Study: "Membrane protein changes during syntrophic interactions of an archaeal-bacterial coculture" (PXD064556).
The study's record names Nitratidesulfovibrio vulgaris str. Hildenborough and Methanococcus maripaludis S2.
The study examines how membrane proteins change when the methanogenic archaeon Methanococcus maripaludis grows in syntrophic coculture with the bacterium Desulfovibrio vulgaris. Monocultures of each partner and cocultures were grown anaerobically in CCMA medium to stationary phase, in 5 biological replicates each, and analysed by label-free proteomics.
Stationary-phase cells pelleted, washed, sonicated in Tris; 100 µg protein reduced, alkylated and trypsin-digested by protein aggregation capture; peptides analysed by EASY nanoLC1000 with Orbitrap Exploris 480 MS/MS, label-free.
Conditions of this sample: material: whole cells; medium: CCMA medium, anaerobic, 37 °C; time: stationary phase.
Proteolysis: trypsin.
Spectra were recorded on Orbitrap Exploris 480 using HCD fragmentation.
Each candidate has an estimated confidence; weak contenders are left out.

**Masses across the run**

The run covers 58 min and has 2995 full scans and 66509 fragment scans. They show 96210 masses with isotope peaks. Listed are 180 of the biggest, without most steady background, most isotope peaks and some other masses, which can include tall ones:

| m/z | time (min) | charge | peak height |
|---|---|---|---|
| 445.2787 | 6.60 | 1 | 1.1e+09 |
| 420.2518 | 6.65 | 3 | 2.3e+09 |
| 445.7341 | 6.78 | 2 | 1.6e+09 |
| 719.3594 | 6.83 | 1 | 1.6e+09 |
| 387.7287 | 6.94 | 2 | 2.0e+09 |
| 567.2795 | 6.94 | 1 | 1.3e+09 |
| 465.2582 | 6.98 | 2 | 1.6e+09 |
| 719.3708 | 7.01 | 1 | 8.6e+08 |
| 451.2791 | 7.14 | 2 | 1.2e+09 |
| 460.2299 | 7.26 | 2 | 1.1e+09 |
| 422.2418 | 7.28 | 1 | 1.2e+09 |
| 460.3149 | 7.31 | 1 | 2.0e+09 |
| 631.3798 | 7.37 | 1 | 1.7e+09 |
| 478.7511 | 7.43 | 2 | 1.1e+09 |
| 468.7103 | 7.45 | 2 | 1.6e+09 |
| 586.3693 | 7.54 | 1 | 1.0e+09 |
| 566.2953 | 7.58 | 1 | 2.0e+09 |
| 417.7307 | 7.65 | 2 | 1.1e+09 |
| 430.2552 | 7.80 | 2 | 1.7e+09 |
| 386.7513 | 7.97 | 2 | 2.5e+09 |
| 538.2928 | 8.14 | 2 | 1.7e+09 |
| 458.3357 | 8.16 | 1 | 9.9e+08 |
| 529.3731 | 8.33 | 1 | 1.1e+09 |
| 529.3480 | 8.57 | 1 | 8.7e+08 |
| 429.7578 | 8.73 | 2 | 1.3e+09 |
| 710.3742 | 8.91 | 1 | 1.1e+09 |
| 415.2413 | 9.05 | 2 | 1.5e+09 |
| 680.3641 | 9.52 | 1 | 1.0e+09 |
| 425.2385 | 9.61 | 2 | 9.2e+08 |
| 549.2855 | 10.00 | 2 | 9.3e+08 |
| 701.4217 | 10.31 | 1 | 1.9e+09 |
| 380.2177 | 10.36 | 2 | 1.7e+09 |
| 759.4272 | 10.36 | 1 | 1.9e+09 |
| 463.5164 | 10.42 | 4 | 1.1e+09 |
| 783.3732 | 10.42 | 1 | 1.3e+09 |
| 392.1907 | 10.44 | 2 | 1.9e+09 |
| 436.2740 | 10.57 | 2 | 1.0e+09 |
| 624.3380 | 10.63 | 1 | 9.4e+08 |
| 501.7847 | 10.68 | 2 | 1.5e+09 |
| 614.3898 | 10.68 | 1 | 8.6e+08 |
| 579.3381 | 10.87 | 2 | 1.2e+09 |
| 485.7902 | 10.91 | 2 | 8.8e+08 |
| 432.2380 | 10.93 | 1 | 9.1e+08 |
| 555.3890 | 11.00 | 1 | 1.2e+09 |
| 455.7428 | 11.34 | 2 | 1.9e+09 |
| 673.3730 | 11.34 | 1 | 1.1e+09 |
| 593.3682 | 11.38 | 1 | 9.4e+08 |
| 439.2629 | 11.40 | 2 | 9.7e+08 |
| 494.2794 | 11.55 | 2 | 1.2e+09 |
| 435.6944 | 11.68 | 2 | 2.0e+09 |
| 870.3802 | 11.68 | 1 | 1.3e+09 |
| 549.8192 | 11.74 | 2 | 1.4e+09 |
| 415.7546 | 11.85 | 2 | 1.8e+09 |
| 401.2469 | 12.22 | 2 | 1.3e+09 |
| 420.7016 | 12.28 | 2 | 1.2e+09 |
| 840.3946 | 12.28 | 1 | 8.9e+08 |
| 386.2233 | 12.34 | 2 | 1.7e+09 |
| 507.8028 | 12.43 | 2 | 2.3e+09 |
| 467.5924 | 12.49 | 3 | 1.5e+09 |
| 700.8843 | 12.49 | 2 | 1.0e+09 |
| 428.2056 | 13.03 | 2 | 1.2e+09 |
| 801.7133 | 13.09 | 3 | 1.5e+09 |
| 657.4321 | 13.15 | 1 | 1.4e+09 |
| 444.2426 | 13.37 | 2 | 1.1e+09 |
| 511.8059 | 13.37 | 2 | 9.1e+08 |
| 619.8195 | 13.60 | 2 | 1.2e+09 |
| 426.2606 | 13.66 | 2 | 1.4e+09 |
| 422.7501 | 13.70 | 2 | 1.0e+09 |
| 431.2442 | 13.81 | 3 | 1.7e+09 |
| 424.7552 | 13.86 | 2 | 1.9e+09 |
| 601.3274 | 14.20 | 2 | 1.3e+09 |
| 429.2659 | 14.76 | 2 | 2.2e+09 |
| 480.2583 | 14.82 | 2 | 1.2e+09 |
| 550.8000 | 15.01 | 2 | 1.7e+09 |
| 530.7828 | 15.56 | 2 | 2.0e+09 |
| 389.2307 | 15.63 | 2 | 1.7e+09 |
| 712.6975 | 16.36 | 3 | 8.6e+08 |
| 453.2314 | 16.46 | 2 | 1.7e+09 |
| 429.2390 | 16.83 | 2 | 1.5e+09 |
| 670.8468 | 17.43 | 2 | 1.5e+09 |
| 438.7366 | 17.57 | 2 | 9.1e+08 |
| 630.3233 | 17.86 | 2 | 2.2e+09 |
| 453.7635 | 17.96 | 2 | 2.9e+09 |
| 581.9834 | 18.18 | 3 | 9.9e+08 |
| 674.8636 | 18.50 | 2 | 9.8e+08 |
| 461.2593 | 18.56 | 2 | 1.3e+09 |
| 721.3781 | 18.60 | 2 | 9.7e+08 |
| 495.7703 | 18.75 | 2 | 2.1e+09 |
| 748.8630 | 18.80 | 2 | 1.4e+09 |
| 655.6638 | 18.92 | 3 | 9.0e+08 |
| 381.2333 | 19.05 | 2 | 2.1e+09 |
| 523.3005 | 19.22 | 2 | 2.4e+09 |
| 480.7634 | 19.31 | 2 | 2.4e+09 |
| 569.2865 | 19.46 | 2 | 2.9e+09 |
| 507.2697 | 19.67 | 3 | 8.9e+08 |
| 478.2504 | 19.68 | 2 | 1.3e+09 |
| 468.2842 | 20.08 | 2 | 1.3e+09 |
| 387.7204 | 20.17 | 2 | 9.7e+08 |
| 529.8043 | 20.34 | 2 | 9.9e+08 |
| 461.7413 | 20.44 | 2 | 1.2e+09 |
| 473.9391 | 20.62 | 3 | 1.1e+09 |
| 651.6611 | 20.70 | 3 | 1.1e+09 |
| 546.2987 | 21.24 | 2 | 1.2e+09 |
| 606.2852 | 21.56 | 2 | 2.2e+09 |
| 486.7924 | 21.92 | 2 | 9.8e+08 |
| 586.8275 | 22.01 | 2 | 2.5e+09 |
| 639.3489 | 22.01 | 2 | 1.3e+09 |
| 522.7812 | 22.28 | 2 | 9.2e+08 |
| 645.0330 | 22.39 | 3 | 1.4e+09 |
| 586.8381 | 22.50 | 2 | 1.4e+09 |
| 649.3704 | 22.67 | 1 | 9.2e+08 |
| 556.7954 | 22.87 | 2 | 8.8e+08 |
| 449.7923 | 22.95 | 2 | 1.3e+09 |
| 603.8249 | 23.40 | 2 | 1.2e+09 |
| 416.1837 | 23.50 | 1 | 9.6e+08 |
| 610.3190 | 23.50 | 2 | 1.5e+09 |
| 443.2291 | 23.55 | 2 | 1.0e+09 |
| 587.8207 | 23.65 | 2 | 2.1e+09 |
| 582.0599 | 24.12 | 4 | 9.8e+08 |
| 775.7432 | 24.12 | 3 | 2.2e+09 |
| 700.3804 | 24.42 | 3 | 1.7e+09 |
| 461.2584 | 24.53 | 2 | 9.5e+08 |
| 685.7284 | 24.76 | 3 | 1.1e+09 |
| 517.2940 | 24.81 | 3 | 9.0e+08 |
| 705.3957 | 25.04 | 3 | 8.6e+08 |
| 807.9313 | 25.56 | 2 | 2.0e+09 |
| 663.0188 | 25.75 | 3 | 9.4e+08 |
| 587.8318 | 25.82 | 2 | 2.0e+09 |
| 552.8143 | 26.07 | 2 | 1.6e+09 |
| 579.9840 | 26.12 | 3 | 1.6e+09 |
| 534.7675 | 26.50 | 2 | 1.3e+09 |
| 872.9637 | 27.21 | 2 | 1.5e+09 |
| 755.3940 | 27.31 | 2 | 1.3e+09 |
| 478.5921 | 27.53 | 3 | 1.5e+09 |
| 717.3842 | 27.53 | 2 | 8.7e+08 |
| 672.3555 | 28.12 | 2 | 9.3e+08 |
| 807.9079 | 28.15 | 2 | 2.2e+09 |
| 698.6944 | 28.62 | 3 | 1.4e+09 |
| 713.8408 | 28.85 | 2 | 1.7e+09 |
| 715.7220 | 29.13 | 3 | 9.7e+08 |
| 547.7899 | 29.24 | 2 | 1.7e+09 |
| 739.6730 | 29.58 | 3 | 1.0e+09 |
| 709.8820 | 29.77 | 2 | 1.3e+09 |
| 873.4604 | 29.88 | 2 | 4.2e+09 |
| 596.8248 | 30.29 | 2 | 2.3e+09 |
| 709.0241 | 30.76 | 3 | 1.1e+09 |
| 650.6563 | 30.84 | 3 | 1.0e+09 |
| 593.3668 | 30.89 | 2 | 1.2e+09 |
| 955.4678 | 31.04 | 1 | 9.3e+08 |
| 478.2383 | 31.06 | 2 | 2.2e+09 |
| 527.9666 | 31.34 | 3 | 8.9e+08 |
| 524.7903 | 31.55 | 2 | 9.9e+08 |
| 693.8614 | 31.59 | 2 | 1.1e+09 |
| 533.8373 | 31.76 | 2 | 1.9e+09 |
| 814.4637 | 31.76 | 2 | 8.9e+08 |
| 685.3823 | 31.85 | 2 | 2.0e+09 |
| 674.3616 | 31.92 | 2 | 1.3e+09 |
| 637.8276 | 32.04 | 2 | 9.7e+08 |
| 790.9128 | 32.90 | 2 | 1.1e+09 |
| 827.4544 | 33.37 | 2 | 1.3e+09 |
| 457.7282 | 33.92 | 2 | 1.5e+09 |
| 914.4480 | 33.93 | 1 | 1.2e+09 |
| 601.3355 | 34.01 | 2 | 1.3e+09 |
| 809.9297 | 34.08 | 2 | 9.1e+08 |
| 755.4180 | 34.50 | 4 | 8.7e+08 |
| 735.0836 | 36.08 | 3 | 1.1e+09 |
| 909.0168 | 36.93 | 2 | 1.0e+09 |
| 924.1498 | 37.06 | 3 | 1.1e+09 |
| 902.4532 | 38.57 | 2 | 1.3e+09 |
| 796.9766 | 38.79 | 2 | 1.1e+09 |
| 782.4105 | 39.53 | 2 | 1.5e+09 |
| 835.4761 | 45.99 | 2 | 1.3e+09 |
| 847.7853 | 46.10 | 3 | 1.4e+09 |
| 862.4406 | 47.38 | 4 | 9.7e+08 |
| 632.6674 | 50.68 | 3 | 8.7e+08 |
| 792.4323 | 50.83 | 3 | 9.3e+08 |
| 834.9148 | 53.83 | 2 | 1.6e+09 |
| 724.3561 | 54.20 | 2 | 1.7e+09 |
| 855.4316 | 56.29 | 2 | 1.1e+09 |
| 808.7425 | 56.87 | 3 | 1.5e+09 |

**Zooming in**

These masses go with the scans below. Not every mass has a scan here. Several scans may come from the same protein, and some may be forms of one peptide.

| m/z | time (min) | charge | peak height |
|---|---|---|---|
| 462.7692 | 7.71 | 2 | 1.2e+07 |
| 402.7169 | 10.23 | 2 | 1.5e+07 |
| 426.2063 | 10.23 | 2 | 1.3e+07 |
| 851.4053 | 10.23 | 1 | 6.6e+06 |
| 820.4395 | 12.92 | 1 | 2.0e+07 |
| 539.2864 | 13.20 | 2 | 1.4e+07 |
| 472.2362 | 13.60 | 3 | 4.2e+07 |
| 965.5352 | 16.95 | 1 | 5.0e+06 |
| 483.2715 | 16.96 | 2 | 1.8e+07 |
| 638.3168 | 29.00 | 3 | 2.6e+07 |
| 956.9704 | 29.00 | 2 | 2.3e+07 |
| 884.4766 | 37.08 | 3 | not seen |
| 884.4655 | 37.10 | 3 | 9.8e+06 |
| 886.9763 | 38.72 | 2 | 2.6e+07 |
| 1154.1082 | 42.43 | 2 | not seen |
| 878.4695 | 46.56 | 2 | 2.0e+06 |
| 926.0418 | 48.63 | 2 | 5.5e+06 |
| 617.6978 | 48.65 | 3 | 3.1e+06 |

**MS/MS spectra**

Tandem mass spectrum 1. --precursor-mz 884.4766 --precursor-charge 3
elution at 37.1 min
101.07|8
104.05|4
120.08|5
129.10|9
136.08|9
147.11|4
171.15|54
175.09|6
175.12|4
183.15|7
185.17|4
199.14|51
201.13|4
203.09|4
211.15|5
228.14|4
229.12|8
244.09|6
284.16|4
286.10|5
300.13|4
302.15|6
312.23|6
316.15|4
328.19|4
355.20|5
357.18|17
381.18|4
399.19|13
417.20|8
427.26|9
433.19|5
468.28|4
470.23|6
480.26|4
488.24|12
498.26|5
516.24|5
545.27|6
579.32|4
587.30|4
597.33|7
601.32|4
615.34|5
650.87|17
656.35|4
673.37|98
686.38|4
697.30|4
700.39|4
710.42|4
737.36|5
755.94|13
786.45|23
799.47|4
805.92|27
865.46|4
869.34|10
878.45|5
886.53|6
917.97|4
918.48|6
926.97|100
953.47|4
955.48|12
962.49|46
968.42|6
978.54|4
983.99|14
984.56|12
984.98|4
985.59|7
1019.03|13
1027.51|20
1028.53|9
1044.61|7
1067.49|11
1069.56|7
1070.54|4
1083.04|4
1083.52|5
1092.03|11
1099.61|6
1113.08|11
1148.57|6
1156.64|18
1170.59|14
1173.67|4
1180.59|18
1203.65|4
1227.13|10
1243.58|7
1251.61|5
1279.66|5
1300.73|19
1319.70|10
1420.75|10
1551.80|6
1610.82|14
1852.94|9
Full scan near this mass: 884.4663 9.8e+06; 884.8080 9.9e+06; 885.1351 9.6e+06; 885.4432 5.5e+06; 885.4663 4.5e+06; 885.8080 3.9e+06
Assigned peaks: imm. M at 104.05, imm. F at 120.08, y1-H2O+ at 129.10, imm. Y at 136.08, y1+ at 147.11, a2+ at 171.15, IP-CO internal at 183.15, b2+ at 199.14, ID-CO internal at 201.13, IP internal at 211.15, ID internal at 229.12, b3+ at 312.23, IDS internal at 316.15, VID internal at 328.19, IDST internal at 417.20, b4+ at 427.26, b6-H2O+ at 597.33, b6+ at 615.34, y6+ at 673.37, PGFMTY internal at 697.30, b7-H2O+ at 710.42, y7+ at 786.45, y16++ at 878.45, y17-H2O++ at 917.97, y17++ at 926.97, y18++ at 962.49, y19++ at 1019.03, y20++ at 1069.56, y10+ at 1099.61, y21++ at 1113.08, y11+ at 1156.64, y22++ at 1170.59, y23++ at 1227.13, y12+ at 1319.70, y13+ at 1420.75, y14+ at 1551.80, y17+ at 1852.94
Candidate: VVIDSTLAPGFMTYGDVVIPGRSEK
Confidence: 0.90
Other possibilities: none
Protein: Aminopeptidase domain protein (DVU_1387, Q72C97, Nitratidesulfovibrio vulgaris)

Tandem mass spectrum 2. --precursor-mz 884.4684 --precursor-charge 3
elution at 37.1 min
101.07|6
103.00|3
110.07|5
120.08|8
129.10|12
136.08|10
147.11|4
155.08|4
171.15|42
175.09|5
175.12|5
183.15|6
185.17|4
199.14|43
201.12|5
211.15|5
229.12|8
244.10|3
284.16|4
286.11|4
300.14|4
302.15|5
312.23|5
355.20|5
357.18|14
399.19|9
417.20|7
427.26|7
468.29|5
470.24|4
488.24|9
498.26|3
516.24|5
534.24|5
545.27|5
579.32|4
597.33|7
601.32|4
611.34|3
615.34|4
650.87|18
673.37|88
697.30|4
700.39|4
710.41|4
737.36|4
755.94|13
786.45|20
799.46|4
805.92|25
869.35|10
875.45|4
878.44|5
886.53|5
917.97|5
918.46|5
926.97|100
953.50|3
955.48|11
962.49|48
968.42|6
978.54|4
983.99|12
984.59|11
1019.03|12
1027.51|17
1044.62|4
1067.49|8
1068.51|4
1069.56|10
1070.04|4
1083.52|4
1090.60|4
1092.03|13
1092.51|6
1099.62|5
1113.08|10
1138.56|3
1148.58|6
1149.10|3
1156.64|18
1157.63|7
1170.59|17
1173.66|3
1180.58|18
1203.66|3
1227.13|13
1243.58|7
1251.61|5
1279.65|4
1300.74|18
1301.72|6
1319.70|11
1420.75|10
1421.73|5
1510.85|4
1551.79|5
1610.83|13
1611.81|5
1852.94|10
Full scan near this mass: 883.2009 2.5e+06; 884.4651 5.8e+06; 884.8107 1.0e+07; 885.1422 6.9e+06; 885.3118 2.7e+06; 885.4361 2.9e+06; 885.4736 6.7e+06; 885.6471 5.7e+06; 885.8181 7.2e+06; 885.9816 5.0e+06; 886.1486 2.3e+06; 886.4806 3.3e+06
The same precursor as scan 1 and at about the same time. Recurring here: scan 1's y17+, y17++, y18++, y19++, y20++, y21++, y22++ and y23++.
Assigned peaks: imm. F at 120.08, y1-H2O+ at 129.10, imm. Y at 136.08, y1+ at 147.11, PG internal at 155.08, a2+ at 171.15, IP-CO internal at 183.15, b2+ at 199.14, ID-CO internal at 201.12, IP internal at 211.15, ID internal at 229.12, b3+ at 312.23, IDST internal at 417.20, b4+ at 427.26, PGFMT internal at 534.24, b6-H2O+ at 597.33, b6+ at 615.34, y6+ at 673.37, b7-H2O+ at 710.41, y7+ at 786.45, b8+ at 799.46, y16++ at 878.44, y17-H2O++ at 917.97, y17-NH3++ at 918.46, y17++ at 926.97, y18++ at 962.49, y9+ at 984.59, y19++ at 1019.03, y20++ at 1069.56, y10+ at 1099.62, y21++ at 1113.08, y11+ at 1156.64, y22++ at 1170.59, y23++ at 1227.13, y12+ at 1319.70, y13+ at 1420.75, y14+ at 1551.79, y17+ at 1852.94
Candidate: VVIDSTLAPGFMTYGDVVIPGRSEK
Confidence: 0.99
Other possibilities: none
Protein: Aminopeptidase domain protein (DVU_1387, Q72C97, Nitratidesulfovibrio vulgaris)

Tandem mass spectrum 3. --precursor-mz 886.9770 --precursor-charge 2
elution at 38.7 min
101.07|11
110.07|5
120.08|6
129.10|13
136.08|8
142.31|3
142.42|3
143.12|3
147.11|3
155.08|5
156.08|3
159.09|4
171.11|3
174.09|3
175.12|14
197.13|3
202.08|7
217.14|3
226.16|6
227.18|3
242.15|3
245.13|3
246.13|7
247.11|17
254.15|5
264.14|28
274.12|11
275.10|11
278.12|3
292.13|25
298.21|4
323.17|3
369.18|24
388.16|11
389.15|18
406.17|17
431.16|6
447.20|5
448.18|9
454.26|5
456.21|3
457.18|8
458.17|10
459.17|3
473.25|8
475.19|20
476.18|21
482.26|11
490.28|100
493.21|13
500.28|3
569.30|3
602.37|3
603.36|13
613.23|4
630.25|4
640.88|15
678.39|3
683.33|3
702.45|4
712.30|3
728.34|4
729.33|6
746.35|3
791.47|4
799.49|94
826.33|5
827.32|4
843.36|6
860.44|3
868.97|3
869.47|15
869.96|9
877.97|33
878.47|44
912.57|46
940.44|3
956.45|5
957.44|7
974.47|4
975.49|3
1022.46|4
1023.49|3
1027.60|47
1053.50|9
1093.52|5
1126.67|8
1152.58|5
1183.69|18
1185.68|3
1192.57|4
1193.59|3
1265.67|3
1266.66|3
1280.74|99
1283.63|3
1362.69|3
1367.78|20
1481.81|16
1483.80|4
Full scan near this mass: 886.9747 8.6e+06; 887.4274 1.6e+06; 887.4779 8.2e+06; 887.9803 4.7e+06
Assigned peaks: a1+ at 101.07, imm. F at 120.08, imm. Y at 136.08, PG internal at 155.08, NS-CO internal at 174.09, y1+ at 175.12, PV internal at 197.13, NS internal at 202.08, PF internal at 245.13, PGV internal at 254.15, a2+ at 264.14, b2-H2O+ at 274.12, b2-NH3+ at 275.10, YN internal at 278.12, b2+ at 292.13, PGVD internal at 369.18, b3-H2O+ at 388.16, b3-NH3+ at 389.15, b3+ at 406.17, y4-NH3+ at 473.25, b4-H2O+ at 475.19, b4-NH3+ at 476.18, PGVDL internal at 482.26, y4+ at 490.28, b4+ at 493.21, y5+ at 603.36, b6-NH3+ at 630.25, y12++ at 640.88, b7-H2O+ at 728.34, b7-NH3+ at 729.33, b7+ at 746.35, y7+ at 799.49, p-H2O++ at 877.97, p-H2O++ iso1 at 878.47, y8+ at 912.57, b9-H2O+ at 956.45, b9-NH3+ at 957.44, b9+ at 974.47, y9+ at 1027.60, b10-H2O+ at 1053.50, y10+ at 1126.67, b11-H2O+ at 1152.58, y11+ at 1183.69, b12-H2O+ at 1265.67, y12+ at 1280.74, y13+ at 1367.78, y14+ at 1481.81
Candidate: QYNSPGVDLPVIPFAR
Confidence: 0.99
Other possibilities: none
Protein: Aminopeptidase domain protein (DVU_1387, Q72C97, Nitratidesulfovibrio vulgaris)

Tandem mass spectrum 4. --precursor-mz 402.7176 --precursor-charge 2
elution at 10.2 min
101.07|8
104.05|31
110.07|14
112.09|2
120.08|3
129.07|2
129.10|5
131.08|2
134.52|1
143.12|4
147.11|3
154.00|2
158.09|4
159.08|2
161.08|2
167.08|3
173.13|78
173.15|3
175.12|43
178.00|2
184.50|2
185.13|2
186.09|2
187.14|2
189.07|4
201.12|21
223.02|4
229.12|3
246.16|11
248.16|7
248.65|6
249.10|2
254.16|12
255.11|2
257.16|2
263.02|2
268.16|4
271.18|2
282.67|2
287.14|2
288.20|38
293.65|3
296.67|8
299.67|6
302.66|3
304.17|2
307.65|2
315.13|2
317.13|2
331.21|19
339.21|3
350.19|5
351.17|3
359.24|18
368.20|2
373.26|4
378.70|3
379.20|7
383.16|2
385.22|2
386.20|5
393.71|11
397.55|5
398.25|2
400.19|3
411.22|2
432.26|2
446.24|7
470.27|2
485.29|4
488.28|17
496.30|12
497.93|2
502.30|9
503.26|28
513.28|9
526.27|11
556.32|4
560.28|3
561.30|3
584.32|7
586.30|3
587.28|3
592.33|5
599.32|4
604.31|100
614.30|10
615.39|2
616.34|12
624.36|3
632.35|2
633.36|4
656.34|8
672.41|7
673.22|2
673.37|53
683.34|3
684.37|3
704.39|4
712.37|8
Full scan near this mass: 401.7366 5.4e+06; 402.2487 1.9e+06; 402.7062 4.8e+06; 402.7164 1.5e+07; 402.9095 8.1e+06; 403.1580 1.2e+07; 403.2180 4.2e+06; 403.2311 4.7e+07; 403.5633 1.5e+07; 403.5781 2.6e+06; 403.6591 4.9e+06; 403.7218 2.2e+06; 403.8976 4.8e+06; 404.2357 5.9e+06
Assigned peaks: imm. R-NH3 at 112.09, TG-CO internal at 131.08, y1-NH3+ at 158.09, TG internal at 159.08, a2+ at 173.13, y1+ at 175.12, b2+ at 201.12, y6-H2O++ at 293.65, y6++ at 302.66, y3+ at 331.21, y7-H2O++ at 350.19, p-H2O++ at 393.71, y4+ at 446.24, y5+ at 503.26, y6-H2O+ at 586.30, y6-NH3+ at 587.28, y6+ at 604.31
Candidate: SLTGDGVR
Confidence: 0.98
Other possibilities: none
Protein: Aminopeptidase domain protein (DVU_1387, Q72C97, Nitratidesulfovibrio vulgaris)
Probable co-eluting peptide: DRAGLAQHIAR/3 at m/z 403.23, with y2+ at 246.16, y3+ at 359.24, b4+ at 400.19, y4+ at 496.30, b6+ at 584.32, y5+ at 624.36, b7+ at 712.37

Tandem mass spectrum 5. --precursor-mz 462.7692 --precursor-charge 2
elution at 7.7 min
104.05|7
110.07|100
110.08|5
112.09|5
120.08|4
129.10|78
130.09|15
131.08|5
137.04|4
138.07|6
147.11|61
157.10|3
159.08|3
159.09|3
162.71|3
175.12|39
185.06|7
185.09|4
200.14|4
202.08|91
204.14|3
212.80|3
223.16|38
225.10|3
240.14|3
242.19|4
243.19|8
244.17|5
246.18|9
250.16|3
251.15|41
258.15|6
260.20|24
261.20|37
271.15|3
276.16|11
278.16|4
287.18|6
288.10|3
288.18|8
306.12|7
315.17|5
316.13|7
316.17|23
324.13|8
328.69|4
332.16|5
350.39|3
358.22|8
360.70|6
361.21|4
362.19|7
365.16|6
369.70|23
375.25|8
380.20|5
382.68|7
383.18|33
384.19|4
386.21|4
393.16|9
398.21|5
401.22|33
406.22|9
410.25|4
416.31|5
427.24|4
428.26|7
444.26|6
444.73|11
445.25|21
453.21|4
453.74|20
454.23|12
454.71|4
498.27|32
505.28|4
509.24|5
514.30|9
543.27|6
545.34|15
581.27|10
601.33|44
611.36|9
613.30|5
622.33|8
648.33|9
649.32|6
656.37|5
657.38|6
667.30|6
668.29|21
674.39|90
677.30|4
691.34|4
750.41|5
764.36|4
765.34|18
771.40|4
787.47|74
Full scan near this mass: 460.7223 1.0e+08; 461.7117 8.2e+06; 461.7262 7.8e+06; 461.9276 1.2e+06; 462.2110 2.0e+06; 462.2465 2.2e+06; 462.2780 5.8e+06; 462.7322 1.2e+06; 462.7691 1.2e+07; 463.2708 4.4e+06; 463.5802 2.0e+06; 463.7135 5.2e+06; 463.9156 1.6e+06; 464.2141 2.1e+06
Assigned peaks: imm. H at 110.07, imm. R-NH3 at 112.09, y1+ at 175.12, a2+ at 223.16, b2+ at 251.15, y5-H2O++ at 328.69, b3-H2O+ at 362.19, b3+ at 380.20, y3+ at 416.31, b4+ at 509.24, y4+ at 545.34, y5-H2O+ at 656.37, y5+ at 674.39, b6+ at 750.41, y6+ at 787.47
Candidate: HLEELKR
Confidence: 0.95
Other possibilities: none
Protein: Aminopeptidase domain protein (DVU_1387, Q72C97, Nitratidesulfovibrio vulgaris)

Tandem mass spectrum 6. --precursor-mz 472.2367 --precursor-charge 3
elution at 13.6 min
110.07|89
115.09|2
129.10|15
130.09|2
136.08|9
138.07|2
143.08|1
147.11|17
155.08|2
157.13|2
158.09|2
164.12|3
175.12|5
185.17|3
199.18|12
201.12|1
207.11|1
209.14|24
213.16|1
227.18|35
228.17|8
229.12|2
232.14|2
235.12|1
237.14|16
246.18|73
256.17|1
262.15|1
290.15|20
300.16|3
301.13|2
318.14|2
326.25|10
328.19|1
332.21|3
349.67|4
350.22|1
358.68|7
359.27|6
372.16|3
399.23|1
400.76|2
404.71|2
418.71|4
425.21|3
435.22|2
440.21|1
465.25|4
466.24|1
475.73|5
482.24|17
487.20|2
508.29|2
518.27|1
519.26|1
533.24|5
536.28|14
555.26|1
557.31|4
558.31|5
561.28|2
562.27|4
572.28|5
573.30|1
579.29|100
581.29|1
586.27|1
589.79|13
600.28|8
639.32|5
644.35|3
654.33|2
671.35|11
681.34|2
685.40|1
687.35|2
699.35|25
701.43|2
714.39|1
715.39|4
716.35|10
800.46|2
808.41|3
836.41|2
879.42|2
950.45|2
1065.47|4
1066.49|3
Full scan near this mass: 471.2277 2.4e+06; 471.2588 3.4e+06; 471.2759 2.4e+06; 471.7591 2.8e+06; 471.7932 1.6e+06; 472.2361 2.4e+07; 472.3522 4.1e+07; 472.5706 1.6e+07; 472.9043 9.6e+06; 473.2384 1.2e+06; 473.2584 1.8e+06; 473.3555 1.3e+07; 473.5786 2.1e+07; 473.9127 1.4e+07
Assigned peaks: imm. H at 110.07, imm. Y at 136.08, PG internal at 155.08, y1-NH3+ at 158.09, y1+ at 175.12, VL-CO internal at 185.17, LD-CO internal at 201.12, a2+ at 209.14, VL internal at 213.16, LD internal at 229.12, HP internal at 235.12, b2+ at 237.14, y2+ at 262.15, y5++ at 290.15, LDA internal at 300.16, YH internal at 301.13, PGY internal at 318.14, VLD internal at 328.19, b3-H2O+ at 332.21, y6-H2O++ at 349.67, b3+ at 350.22, y6++ at 358.68, VLDA internal at 399.23, b7++ at 418.71, y3+ at 425.21, y7++ at 440.21, b4+ at 465.25, y8++ at 475.73, y4+ at 482.24, a5+ at 508.29, b5-H2O+ at 518.27, y9++ at 533.24, b5+ at 536.28, y5-H2O+ at 561.28, y5-NH3+ at 562.27, y5+ at 579.29, y10++ at 589.79, y11++ at 639.32, a6+ at 671.35, b6-H2O+ at 681.34, b6+ at 699.35, y6+ at 716.35, a7+ at 808.41, b7+ at 836.41, y7+ at 879.42, y8+ at 950.45, y9+ at 1065.47
Candidate: HVLDAYHPGYSR
Confidence: 0.99
Other possibilities: none
Protein: Aminopeptidase domain protein (DVU_1387, Q72C97, Nitratidesulfovibrio vulgaris)

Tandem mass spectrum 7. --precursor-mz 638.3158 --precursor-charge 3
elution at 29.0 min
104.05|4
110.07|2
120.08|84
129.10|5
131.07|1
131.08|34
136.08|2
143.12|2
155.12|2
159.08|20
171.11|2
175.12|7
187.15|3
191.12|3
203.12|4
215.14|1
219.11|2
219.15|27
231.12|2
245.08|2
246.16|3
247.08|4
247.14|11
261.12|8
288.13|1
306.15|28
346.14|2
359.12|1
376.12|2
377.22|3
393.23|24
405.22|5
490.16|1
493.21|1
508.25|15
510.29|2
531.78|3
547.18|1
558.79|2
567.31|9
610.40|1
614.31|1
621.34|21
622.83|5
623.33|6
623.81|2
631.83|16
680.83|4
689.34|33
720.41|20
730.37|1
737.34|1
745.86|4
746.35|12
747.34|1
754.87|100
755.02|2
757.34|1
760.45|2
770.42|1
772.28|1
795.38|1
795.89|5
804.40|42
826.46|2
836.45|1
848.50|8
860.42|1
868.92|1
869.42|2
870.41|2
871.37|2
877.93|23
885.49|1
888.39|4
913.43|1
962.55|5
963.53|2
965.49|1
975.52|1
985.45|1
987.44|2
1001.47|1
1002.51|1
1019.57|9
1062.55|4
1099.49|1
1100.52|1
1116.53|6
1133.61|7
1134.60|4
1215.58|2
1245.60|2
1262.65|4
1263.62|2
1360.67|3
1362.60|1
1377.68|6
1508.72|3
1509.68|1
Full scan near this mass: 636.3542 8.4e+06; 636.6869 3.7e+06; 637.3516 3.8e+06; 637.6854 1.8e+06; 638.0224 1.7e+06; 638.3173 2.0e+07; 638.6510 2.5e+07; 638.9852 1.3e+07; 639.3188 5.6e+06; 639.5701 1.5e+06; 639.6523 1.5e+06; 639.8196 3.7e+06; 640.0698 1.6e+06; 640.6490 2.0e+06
Assigned peaks: imm. M at 104.05, imm. F at 120.08, a2+ at 131.08, b2+ at 159.08, y1+ at 175.12, AF-CO internal at 191.12, VM-CO internal at 203.12, AF internal at 219.11, FV-CO internal at 219.15, VM internal at 231.12, DE internal at 245.08, y2+ at 246.16, MD internal at 247.08, FV internal at 247.14, b3-H2O+ at 288.13, b3+ at 306.15, VMD internal at 346.14, MDE internal at 376.12, a4+ at 377.22, y3+ at 393.23, b4+ at 405.22, y4+ at 508.25, y9++ at 510.29, y10-NH3++ at 558.79, y10++ at 567.31, y5+ at 621.34, y11-H2O++ at 622.83, y11-H2O++ iso1 at 623.33, y11++ at 631.83, y12-NH3++ at 680.83, y12++ at 689.34, y6+ at 720.41, y13-H2O++ at 745.86, y13-NH3++ at 746.35, y13++ at 754.87, y14-NH3++ at 795.89, y14++ at 804.40, y7+ at 848.50, y15-NH3++ at 869.42, y15++ at 877.93, y8+ at 962.55, y9+ at 1019.57, y10+ at 1133.61, y11+ at 1262.65, y12+ at 1377.68, y13+ at 1508.72
Candidate: SAFVMDENGNKVIDFAR
Confidence: 0.99
Other possibilities: none
Protein: Aminopeptidase domain protein (DVU_1387, Q72C97, Nitratidesulfovibrio vulgaris)

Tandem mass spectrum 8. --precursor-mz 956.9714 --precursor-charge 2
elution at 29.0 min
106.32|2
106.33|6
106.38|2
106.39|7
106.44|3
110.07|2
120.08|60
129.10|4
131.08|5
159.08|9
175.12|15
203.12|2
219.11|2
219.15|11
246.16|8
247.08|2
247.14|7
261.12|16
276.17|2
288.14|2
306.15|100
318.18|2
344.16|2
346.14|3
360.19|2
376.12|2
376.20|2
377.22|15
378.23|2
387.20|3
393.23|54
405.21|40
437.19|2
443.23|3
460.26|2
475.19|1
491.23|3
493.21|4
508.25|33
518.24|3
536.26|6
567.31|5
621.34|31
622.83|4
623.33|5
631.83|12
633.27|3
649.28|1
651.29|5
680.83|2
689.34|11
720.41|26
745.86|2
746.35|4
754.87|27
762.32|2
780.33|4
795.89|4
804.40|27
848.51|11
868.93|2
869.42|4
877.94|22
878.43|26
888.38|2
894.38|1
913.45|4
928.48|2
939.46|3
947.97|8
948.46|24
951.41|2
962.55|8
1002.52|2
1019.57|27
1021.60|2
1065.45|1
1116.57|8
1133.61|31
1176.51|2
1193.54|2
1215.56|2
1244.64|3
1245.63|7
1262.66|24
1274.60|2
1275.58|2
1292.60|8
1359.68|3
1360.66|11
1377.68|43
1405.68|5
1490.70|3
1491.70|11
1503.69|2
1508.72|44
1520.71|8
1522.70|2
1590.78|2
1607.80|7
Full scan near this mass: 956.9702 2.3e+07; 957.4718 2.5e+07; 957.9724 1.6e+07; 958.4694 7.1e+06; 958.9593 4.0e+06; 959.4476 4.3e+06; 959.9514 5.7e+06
The same neutral mass as scan 7, in a different charge state and at about the same time. Shared peaks include scan 7's y11+, y11++, y12+, y12++, y13+, y13++, y14++ and y15++.
Assigned peaks: imm. F at 120.08, a2+ at 131.08, b2+ at 159.08, y1+ at 175.12, AF internal at 219.11, FV-CO internal at 219.15, y2+ at 246.16, MD internal at 247.08, FV internal at 247.14, b3-H2O+ at 288.14, b3+ at 306.15, AFV internal at 318.18, y3-NH3+ at 376.20, a4+ at 377.22, b4-H2O+ at 387.20, y3+ at 393.23, b4+ at 405.21, VMDE internal at 475.19, y4-NH3+ at 491.23, FVMD internal at 493.21, y4+ at 508.25, b5-H2O+ at 518.24, b5+ at 536.26, y10++ at 567.31, y5+ at 621.34, y11-H2O++ at 622.83, y11-H2O++ iso1 at 623.33, y11++ at 631.83, b6-H2O+ at 633.27, b6+ at 651.29, y12-NH3++ at 680.83, y12++ at 689.34, y6+ at 720.41, y13-H2O++ at 745.86, y13-NH3++ at 746.35, y13++ at 754.87, b7-H2O+ at 762.32, b7+ at 780.33, y14-NH3++ at 795.89, y14++ at 804.40, y7+ at 848.51, y15-H2O++ at 868.93, y15-NH3++ at 869.42, y15++ at 877.94, y15++ iso1 at 878.43, b8+ at 894.38, y16++ at 913.45, p-H2O++ at 947.97, p-NH3++ at 948.46, y8+ at 962.55, y9+ at 1019.57, y10+ at 1133.61, b11-NH3+ at 1176.51, y11-H2O+ at 1244.64, y11-NH3+ at 1245.63, y11+ at 1262.66, b12-NH3+ at 1275.58, b12+ at 1292.60, y12-NH3+ at 1360.66, y12+ at 1377.68, b13+ at 1405.68, y13-H2O+ at 1490.70, y13-NH3+ at 1491.70, b14-NH3+ at 1503.69, y13+ at 1508.72, b14+ at 1520.71, y14-NH3+ at 1590.78, y14+ at 1607.80
Candidate: SAFVMDENGNKVIDFAR
Confidence: 0.99
Other possibilities: none
Protein: Aminopeptidase domain protein (DVU_1387, Q72C97, Nitratidesulfovibrio vulgaris)

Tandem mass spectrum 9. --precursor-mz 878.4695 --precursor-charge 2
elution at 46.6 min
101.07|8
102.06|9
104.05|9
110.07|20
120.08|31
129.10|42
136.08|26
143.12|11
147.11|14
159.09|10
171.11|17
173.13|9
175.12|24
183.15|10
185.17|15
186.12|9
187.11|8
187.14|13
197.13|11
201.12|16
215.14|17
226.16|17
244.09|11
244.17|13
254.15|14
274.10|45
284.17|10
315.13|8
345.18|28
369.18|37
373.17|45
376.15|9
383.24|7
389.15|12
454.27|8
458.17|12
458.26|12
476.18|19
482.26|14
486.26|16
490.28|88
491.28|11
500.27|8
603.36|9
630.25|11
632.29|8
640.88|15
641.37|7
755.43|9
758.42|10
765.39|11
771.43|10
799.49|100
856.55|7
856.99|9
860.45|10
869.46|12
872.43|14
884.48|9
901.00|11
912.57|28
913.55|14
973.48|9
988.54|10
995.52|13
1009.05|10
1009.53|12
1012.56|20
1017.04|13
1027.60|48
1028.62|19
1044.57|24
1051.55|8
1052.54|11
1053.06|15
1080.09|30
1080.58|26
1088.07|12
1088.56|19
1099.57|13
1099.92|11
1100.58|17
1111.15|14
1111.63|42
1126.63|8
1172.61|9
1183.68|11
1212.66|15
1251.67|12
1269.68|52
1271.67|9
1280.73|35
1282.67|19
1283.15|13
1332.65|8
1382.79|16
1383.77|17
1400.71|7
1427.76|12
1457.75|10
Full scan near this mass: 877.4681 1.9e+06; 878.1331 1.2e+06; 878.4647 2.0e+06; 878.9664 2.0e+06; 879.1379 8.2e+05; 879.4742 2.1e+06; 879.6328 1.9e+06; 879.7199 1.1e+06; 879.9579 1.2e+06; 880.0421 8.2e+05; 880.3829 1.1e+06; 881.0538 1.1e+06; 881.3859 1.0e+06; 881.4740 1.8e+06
Compared with scan 3, this peptide measures about 17.01 Da lighter. Shared peaks include that scan's y4+, y5+, y7+, y8+, y9+, y11+, y12+ and y12++. Shifted by that mass: that scan's b4+ to 476.18.
Assigned peaks: imm. Q at 101.07, imm. F at 120.08, imm. Y at 136.08, y1+ at 175.12, PGV internal at 254.15, PGVD internal at 369.18, b3+ at 389.15, b4-H2O+ at 458.17, b4+ at 476.18, PGVDL internal at 482.26, y4+ at 490.28, y5+ at 603.36, b6+ at 630.25, y12++ at 640.88, y7+ at 799.49, p-H2O++ at 869.46, y8+ at 912.57, y9+ at 1027.60, y11+ at 1183.68, y12+ at 1280.73
Candidate: (-17.03)-QYNSPGVDLPVIPFAR
Confidence: 0.90
Other possibilities: none
Protein: Aminopeptidase domain protein (DVU_1387, Q72C97, Nitratidesulfovibrio vulgaris)

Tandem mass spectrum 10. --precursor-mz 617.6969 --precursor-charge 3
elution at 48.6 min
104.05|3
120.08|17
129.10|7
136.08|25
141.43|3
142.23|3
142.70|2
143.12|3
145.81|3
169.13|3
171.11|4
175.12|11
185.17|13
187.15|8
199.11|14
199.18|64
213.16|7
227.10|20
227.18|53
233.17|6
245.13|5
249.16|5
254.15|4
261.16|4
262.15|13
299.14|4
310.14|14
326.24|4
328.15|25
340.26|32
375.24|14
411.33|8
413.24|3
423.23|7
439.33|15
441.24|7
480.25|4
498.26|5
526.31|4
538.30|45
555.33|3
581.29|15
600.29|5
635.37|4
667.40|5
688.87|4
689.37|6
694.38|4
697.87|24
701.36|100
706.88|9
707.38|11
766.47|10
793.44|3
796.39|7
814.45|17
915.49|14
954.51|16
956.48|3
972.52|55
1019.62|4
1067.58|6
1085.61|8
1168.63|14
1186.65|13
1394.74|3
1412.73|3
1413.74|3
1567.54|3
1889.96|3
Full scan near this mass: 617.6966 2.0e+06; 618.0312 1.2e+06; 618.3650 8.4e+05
Assigned peaks: imm. Y at 136.08, IG-CO internal at 143.12, IG internal at 171.11, y1+ at 175.12, LV-CO internal at 185.17, PE-CO internal at 199.11, a2+ at 199.18, LV internal at 213.16, PE internal at 227.10, b2+ at 227.18, y2-NH3+ at 245.13, y2+ at 262.15, PET-H2O internal at 310.14, ILV internal at 326.24, PET internal at 328.15, b3+ at 340.26, y3+ at 375.24, a4+ at 411.33, b4+ at 439.33, PETI internal at 441.24, PETIG internal at 498.26, y4+ at 538.30, y12-H2O++ at 697.87, y5+ at 701.36, y12++ at 706.88, y12++ iso1 at 707.38, b7+ at 766.47, y6+ at 814.45, y7+ at 915.49, y8-H2O+ at 954.51, y8+ at 972.52, b10-H2O+ at 1019.62, y9-H2O+ at 1067.58, y9+ at 1085.61, y10-H2O+ at 1168.63, y10+ at 1186.65, y12-H2O+ at 1394.74, y12+ at 1412.73, y12+ iso1 at 1413.74
Candidate: LILVPETIGTIYYLSR
Confidence: 0.99
Other possibilities: none
Protein: Aminopeptidase domain protein (DVU_1387, Q72C97, Nitratidesulfovibrio vulgaris)

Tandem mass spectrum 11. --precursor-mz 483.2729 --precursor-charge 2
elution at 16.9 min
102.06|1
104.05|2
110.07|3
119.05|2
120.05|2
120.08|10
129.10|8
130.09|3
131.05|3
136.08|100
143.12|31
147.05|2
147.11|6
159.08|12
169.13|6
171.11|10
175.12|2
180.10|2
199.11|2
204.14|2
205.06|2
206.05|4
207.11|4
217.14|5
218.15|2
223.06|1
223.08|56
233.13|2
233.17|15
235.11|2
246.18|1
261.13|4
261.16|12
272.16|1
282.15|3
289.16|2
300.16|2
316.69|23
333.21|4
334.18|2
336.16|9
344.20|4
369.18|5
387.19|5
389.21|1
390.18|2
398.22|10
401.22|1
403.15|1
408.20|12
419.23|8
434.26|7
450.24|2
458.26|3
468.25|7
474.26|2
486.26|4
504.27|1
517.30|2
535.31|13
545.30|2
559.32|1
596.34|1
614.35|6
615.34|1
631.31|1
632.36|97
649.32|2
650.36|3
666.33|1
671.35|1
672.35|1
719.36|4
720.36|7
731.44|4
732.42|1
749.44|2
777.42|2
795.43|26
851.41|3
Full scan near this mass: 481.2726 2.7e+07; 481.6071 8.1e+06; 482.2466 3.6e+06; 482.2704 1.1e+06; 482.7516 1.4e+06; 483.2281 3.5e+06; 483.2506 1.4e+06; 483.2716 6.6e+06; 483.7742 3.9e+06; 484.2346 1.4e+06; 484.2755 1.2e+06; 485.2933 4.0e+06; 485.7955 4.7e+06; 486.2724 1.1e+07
Assigned peaks: y1-H2O+ at 129.10, y1-NH3+ at 130.09, imm. Y at 136.08, a2+ at 143.12, y1+ at 147.11, b2+ at 171.11, PT internal at 199.11, YP-CO internal at 233.13, y2+ at 246.18, YP internal at 261.13, PTT-H2O internal at 282.15, PTT internal at 300.16, y6++ at 316.69, y3+ at 333.21, b3+ at 334.18, PTTS internal at 387.19, y7-H2O++ at 389.21, y7++ at 398.22, y4+ at 434.26, PTTSV internal at 486.26, y5-H2O+ at 517.30, y5+ at 535.31, y6-H2O+ at 614.35, y6-NH3+ at 615.34, y6+ at 632.36, b7+ at 720.36, y7-H2O+ at 777.42, y7+ at 795.43
Candidate: GLYPTTSVK
Confidence: 0.99
Other possibilities: none
Protein: Aminopeptidase domain protein (DVU_1387, Q72C97, Nitratidesulfovibrio vulgaris)

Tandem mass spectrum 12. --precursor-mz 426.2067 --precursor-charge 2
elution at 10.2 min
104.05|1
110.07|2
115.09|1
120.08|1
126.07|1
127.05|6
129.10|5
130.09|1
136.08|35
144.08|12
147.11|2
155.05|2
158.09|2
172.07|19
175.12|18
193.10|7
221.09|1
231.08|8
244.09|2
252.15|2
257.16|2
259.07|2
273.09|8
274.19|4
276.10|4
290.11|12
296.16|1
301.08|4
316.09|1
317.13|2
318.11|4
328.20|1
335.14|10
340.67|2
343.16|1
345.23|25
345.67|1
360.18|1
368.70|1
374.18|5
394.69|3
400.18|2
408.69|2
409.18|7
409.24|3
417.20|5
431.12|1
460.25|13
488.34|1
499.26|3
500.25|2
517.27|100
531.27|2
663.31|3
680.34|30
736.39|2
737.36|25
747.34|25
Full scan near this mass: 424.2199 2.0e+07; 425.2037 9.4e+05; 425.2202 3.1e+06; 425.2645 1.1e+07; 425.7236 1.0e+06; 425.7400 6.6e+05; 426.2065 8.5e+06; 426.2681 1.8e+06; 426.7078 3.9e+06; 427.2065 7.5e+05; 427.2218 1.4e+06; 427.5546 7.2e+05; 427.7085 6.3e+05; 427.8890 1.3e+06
Assigned peaks: imm. Y at 136.08, a2+ at 144.08, b2-NH3+ at 155.05, y1-NH3+ at 158.09, b2+ at 172.07, y1+ at 175.12, GY-CO internal at 193.10, GY internal at 221.09, GDA internal at 244.09, y2-NH3+ at 257.16, y2+ at 274.19, b3-H2O+ at 317.13, b3-NH3+ at 318.11, y3-NH3+ at 328.20, b3+ at 335.14, y6++ at 340.67, GDAV internal at 343.16, y3+ at 345.23, y7-H2O++ at 360.18, p-H2O++ at 417.20, y4+ at 460.25, y5-H2O+ at 499.26, y5-NH3+ at 500.25, y5+ at 517.27, y6-NH3+ at 663.31, y6+ at 680.34, y7+ at 737.36
Candidate: NGYGDAVR
Confidence: 0.99
Other possibilities: none
Protein: Aminopeptidase domain protein (DVU_1387, Q72C97, Nitratidesulfovibrio vulgaris)

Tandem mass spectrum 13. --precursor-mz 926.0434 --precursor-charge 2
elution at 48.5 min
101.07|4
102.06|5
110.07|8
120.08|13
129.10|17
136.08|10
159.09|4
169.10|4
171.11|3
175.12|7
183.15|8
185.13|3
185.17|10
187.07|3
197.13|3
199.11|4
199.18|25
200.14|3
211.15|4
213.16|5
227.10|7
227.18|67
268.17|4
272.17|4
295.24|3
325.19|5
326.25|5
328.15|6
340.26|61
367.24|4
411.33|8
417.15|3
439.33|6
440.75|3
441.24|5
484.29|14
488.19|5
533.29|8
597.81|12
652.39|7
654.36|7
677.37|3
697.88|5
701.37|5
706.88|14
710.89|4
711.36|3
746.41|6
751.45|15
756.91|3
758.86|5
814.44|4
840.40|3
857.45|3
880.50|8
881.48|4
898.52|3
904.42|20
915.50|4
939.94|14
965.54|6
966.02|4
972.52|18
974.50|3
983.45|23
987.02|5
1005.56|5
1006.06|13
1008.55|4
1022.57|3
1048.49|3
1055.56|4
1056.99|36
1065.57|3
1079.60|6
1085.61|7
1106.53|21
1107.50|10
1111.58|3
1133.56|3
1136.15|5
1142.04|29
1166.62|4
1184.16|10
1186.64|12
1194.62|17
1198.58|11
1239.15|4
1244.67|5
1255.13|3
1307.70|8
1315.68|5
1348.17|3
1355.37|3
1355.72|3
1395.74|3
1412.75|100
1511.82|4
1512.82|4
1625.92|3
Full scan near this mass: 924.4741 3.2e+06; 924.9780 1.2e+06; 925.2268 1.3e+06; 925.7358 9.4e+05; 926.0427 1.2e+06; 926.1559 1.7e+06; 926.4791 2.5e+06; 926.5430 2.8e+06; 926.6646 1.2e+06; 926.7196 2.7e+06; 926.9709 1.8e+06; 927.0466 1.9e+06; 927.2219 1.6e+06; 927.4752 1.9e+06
The same neutral mass as scan 10, in a different charge state and at about the same time. The peaks in common include scan 10's y5+, y6+, y7+, y8+, y9+, y10+, y12+ and y12++.
Assigned peaks: imm. E at 102.06, imm. Y at 136.08, y1+ at 175.12, a2+ at 199.18, b2+ at 227.18, ILV internal at 326.25, PET internal at 328.15, b3+ at 340.26, a4+ at 411.33, b4+ at 439.33, y12-H2O++ at 697.88, y5+ at 701.37, y12++ at 706.88, y6+ at 814.44, y7+ at 915.50, y8+ at 972.52, y9+ at 1085.61, y10+ at 1186.64, y11+ at 1315.68, y12+ at 1412.75, y13+ at 1511.82, y13+ iso1 at 1512.82
Candidate: LILVPETIGTIYYLSR
Confidence: 0.99
Other possibilities: none
Protein: Aminopeptidase domain protein (DVU_1387, Q72C97, Nitratidesulfovibrio vulgaris)
Probable co-eluting peptide: DRVLPAVEQGELLAVFSAGAYGFSMSSQYNSRPR/4 at m/z 926.48, with y2+ at 272.17, b4+ at 484.29, b7+ at 751.45, b8+ at 880.50, b9+ at 1008.55, b10+ at 1065.57, b11+ at 1194.62, b12+ at 1307.70

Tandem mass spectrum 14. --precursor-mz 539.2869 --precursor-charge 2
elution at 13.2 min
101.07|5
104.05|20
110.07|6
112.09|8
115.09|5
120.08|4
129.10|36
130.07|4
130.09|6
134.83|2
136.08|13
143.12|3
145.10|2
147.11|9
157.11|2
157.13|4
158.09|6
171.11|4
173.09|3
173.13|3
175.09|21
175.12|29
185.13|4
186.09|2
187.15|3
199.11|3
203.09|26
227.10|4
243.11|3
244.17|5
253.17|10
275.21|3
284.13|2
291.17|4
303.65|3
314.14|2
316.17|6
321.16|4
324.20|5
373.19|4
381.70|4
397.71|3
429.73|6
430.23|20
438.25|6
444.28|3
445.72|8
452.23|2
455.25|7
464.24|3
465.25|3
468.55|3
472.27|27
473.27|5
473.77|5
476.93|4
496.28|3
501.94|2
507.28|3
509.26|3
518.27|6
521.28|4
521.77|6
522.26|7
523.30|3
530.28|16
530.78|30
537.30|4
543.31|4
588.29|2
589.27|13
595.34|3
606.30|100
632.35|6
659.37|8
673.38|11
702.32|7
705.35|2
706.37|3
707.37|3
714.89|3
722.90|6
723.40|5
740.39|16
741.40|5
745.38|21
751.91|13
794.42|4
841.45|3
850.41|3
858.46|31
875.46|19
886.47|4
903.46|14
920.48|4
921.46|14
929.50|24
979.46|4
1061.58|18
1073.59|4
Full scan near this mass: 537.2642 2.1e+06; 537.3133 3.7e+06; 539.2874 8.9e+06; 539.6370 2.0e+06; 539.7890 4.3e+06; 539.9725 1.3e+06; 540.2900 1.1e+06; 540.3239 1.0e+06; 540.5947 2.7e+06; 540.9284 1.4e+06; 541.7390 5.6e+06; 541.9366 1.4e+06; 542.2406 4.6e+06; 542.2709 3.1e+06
Assigned peaks: imm. M at 104.05, imm. R-NH3 at 112.09, imm. Y at 136.08, y1-H2O+ at 157.11, AL-CO internal at 157.13, y1-NH3+ at 158.09, a2+ at 175.09, y1+ at 175.12, AL internal at 185.13, b2+ at 203.09, y5++ at 303.65, b3+ at 316.17, y2-NH3+ at 321.16, y6-NH3++ at 373.19, y6++ at 381.70, y7-NH3++ at 429.73, y7++ at 438.25, a4+ at 444.28, y3+ at 452.23, b4-NH3+ at 455.25, y8-NH3++ at 465.25, b4+ at 472.27, y8++ at 473.77, p-H2O++ at 530.28, p-NH3++ at 530.78, y5-NH3+ at 589.27, y5+ at 606.30, b7+ at 740.39, y6-NH3+ at 745.38, y7-NH3+ at 858.46, a8+ at 875.46, b8+ at 903.46, y8-NH3+ at 929.50
Candidate: MALRPGNYR
Confidence: 0.99
Other possibilities: none
Protein: Aminopeptidase domain protein (DVU_1387, Q72C97, Nitratidesulfovibrio vulgaris)
Probable co-eluting peptide: IGQGAKPGIGGHLPGEK/3 at m/z 539.31, with y1+ at 147.11, b2+ at 171.11, y4+ at 430.23, y5+ at 543.31, y8+ at 794.42, y11+ at 1061.58, b12+ at 1073.59

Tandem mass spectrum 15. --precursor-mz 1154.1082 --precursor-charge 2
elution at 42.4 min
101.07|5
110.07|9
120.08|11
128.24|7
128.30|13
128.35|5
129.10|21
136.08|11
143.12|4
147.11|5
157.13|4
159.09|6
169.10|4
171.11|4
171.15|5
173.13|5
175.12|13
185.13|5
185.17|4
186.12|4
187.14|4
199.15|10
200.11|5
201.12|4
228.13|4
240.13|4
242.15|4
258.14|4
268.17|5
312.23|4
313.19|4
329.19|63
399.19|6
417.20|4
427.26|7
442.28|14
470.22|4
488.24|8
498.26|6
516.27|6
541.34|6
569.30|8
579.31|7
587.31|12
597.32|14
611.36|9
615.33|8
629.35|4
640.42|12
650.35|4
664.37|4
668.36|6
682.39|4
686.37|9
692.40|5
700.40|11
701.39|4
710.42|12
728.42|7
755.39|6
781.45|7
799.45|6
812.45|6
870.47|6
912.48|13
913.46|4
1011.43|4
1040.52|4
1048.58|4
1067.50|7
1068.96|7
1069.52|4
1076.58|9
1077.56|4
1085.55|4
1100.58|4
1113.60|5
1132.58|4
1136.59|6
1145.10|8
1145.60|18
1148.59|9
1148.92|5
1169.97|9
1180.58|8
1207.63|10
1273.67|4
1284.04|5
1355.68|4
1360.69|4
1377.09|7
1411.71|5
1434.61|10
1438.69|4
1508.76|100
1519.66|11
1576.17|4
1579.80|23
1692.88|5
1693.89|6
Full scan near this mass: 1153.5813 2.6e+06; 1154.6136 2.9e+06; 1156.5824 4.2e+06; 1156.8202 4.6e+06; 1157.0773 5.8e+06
Compared with scan 2, the neutral mass is about 344.18 Da lighter. The peaks in common include that scan's b2+, b3+, b4+, b6+ and b8+. Shifted by that mass: that scan's y7+ to 442.28 (y4+ here), y9+ to 640.42 (y6+ here), y11+ to 812.45 (y8+ here), y13+ to 1076.58 (y10+ here), y14+ to 1207.63 (y11+ here).
Assigned peaks: imm. F at 120.08, imm. Y at 136.08, LA-CO internal at 157.13, AP internal at 169.10, a2+ at 171.15, y1+ at 175.12, LA internal at 185.13, b2+ at 199.15, IPG internal at 268.17, b3+ at 312.23, y3+ at 329.19, IDST internal at 417.20, b4+ at 427.26, y4+ at 442.28, y5+ at 541.34, b6-H2O+ at 597.32, b6+ at 615.33, y6+ at 640.42, b7-H2O+ at 710.42, b7+ at 728.42, b8-H2O+ at 781.45, b8+ at 799.45, y8+ at 812.45, y10+ at 1076.58, b11+ at 1100.58, p-H2O++ at 1145.10, p-NH3++ at 1145.60, y11+ at 1207.63, y13+ at 1411.71, y14+ at 1508.76, y15+ at 1579.80, y16+ at 1692.88, y16+ iso1 at 1693.89
Candidate: VVIDSTLAPGFMTYGDVVIPGR
Confidence: 0.99
Other possibilities: none
Protein: Aminopeptidase domain protein (DVU_1387, Q72C97, Nitratidesulfovibrio vulgaris)

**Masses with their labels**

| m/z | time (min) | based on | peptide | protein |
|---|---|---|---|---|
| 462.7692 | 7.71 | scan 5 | HLEELKR | Aminopeptidase domain protein (Q72C97) |
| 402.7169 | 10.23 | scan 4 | SLTGDGVR | Aminopeptidase domain protein (Q72C97) |
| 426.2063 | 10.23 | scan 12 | NGYGDAVR | Aminopeptidase domain protein (Q72C97) |
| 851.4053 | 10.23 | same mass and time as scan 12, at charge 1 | NGYGDAVR | Aminopeptidase domain protein (Q72C97) |
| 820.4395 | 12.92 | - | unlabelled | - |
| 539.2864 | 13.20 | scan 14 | MALRPGNYR | Aminopeptidase domain protein (Q72C97) |
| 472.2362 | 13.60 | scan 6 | HVLDAYHPGYSR | Aminopeptidase domain protein (Q72C97) |
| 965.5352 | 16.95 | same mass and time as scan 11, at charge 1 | GLYPTTSVK | Aminopeptidase domain protein (Q72C97) |
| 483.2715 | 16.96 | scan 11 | GLYPTTSVK | Aminopeptidase domain protein (Q72C97) |
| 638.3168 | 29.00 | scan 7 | SAFVMDENGNKVIDFAR | Aminopeptidase domain protein (Q72C97) |
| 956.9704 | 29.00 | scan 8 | SAFVMDENGNKVIDFAR | Aminopeptidase domain protein (Q72C97) |
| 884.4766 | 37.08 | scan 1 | VVIDSTLAPGFMTYGDVVIPGRSEK | Aminopeptidase domain protein (Q72C97) |
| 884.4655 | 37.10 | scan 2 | VVIDSTLAPGFMTYGDVVIPGRSEK | Aminopeptidase domain protein (Q72C97) |
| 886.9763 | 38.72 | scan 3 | QYNSPGVDLPVIPFAR | Aminopeptidase domain protein (Q72C97) |
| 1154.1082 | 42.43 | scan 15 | VVIDSTLAPGFMTYGDVVIPGR | Aminopeptidase domain protein (Q72C97) |
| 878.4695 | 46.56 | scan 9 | (-17.03)-QYNSPGVDLPVIPFAR | Aminopeptidase domain protein (Q72C97) |
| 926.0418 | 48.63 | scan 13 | LILVPETIGTIYYLSR | Aminopeptidase domain protein (Q72C97) |
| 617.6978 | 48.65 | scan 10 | LILVPETIGTIYYLSR | Aminopeptidase domain protein (Q72C97) |

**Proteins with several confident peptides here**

- Scans 1, 2, 3, 4, 5, 6, 7, 8, 9, 10, 11, 12, 13, 14 and 15: 11 peptides of Aminopeptidase domain protein (DVU_1387, Q72C97, Nitratidesulfovibrio vulgaris). These scans cover residues 35-42, 79-95, 151-184, 226-248, 283-294, 306-321 and 379-395 of its 442 residues.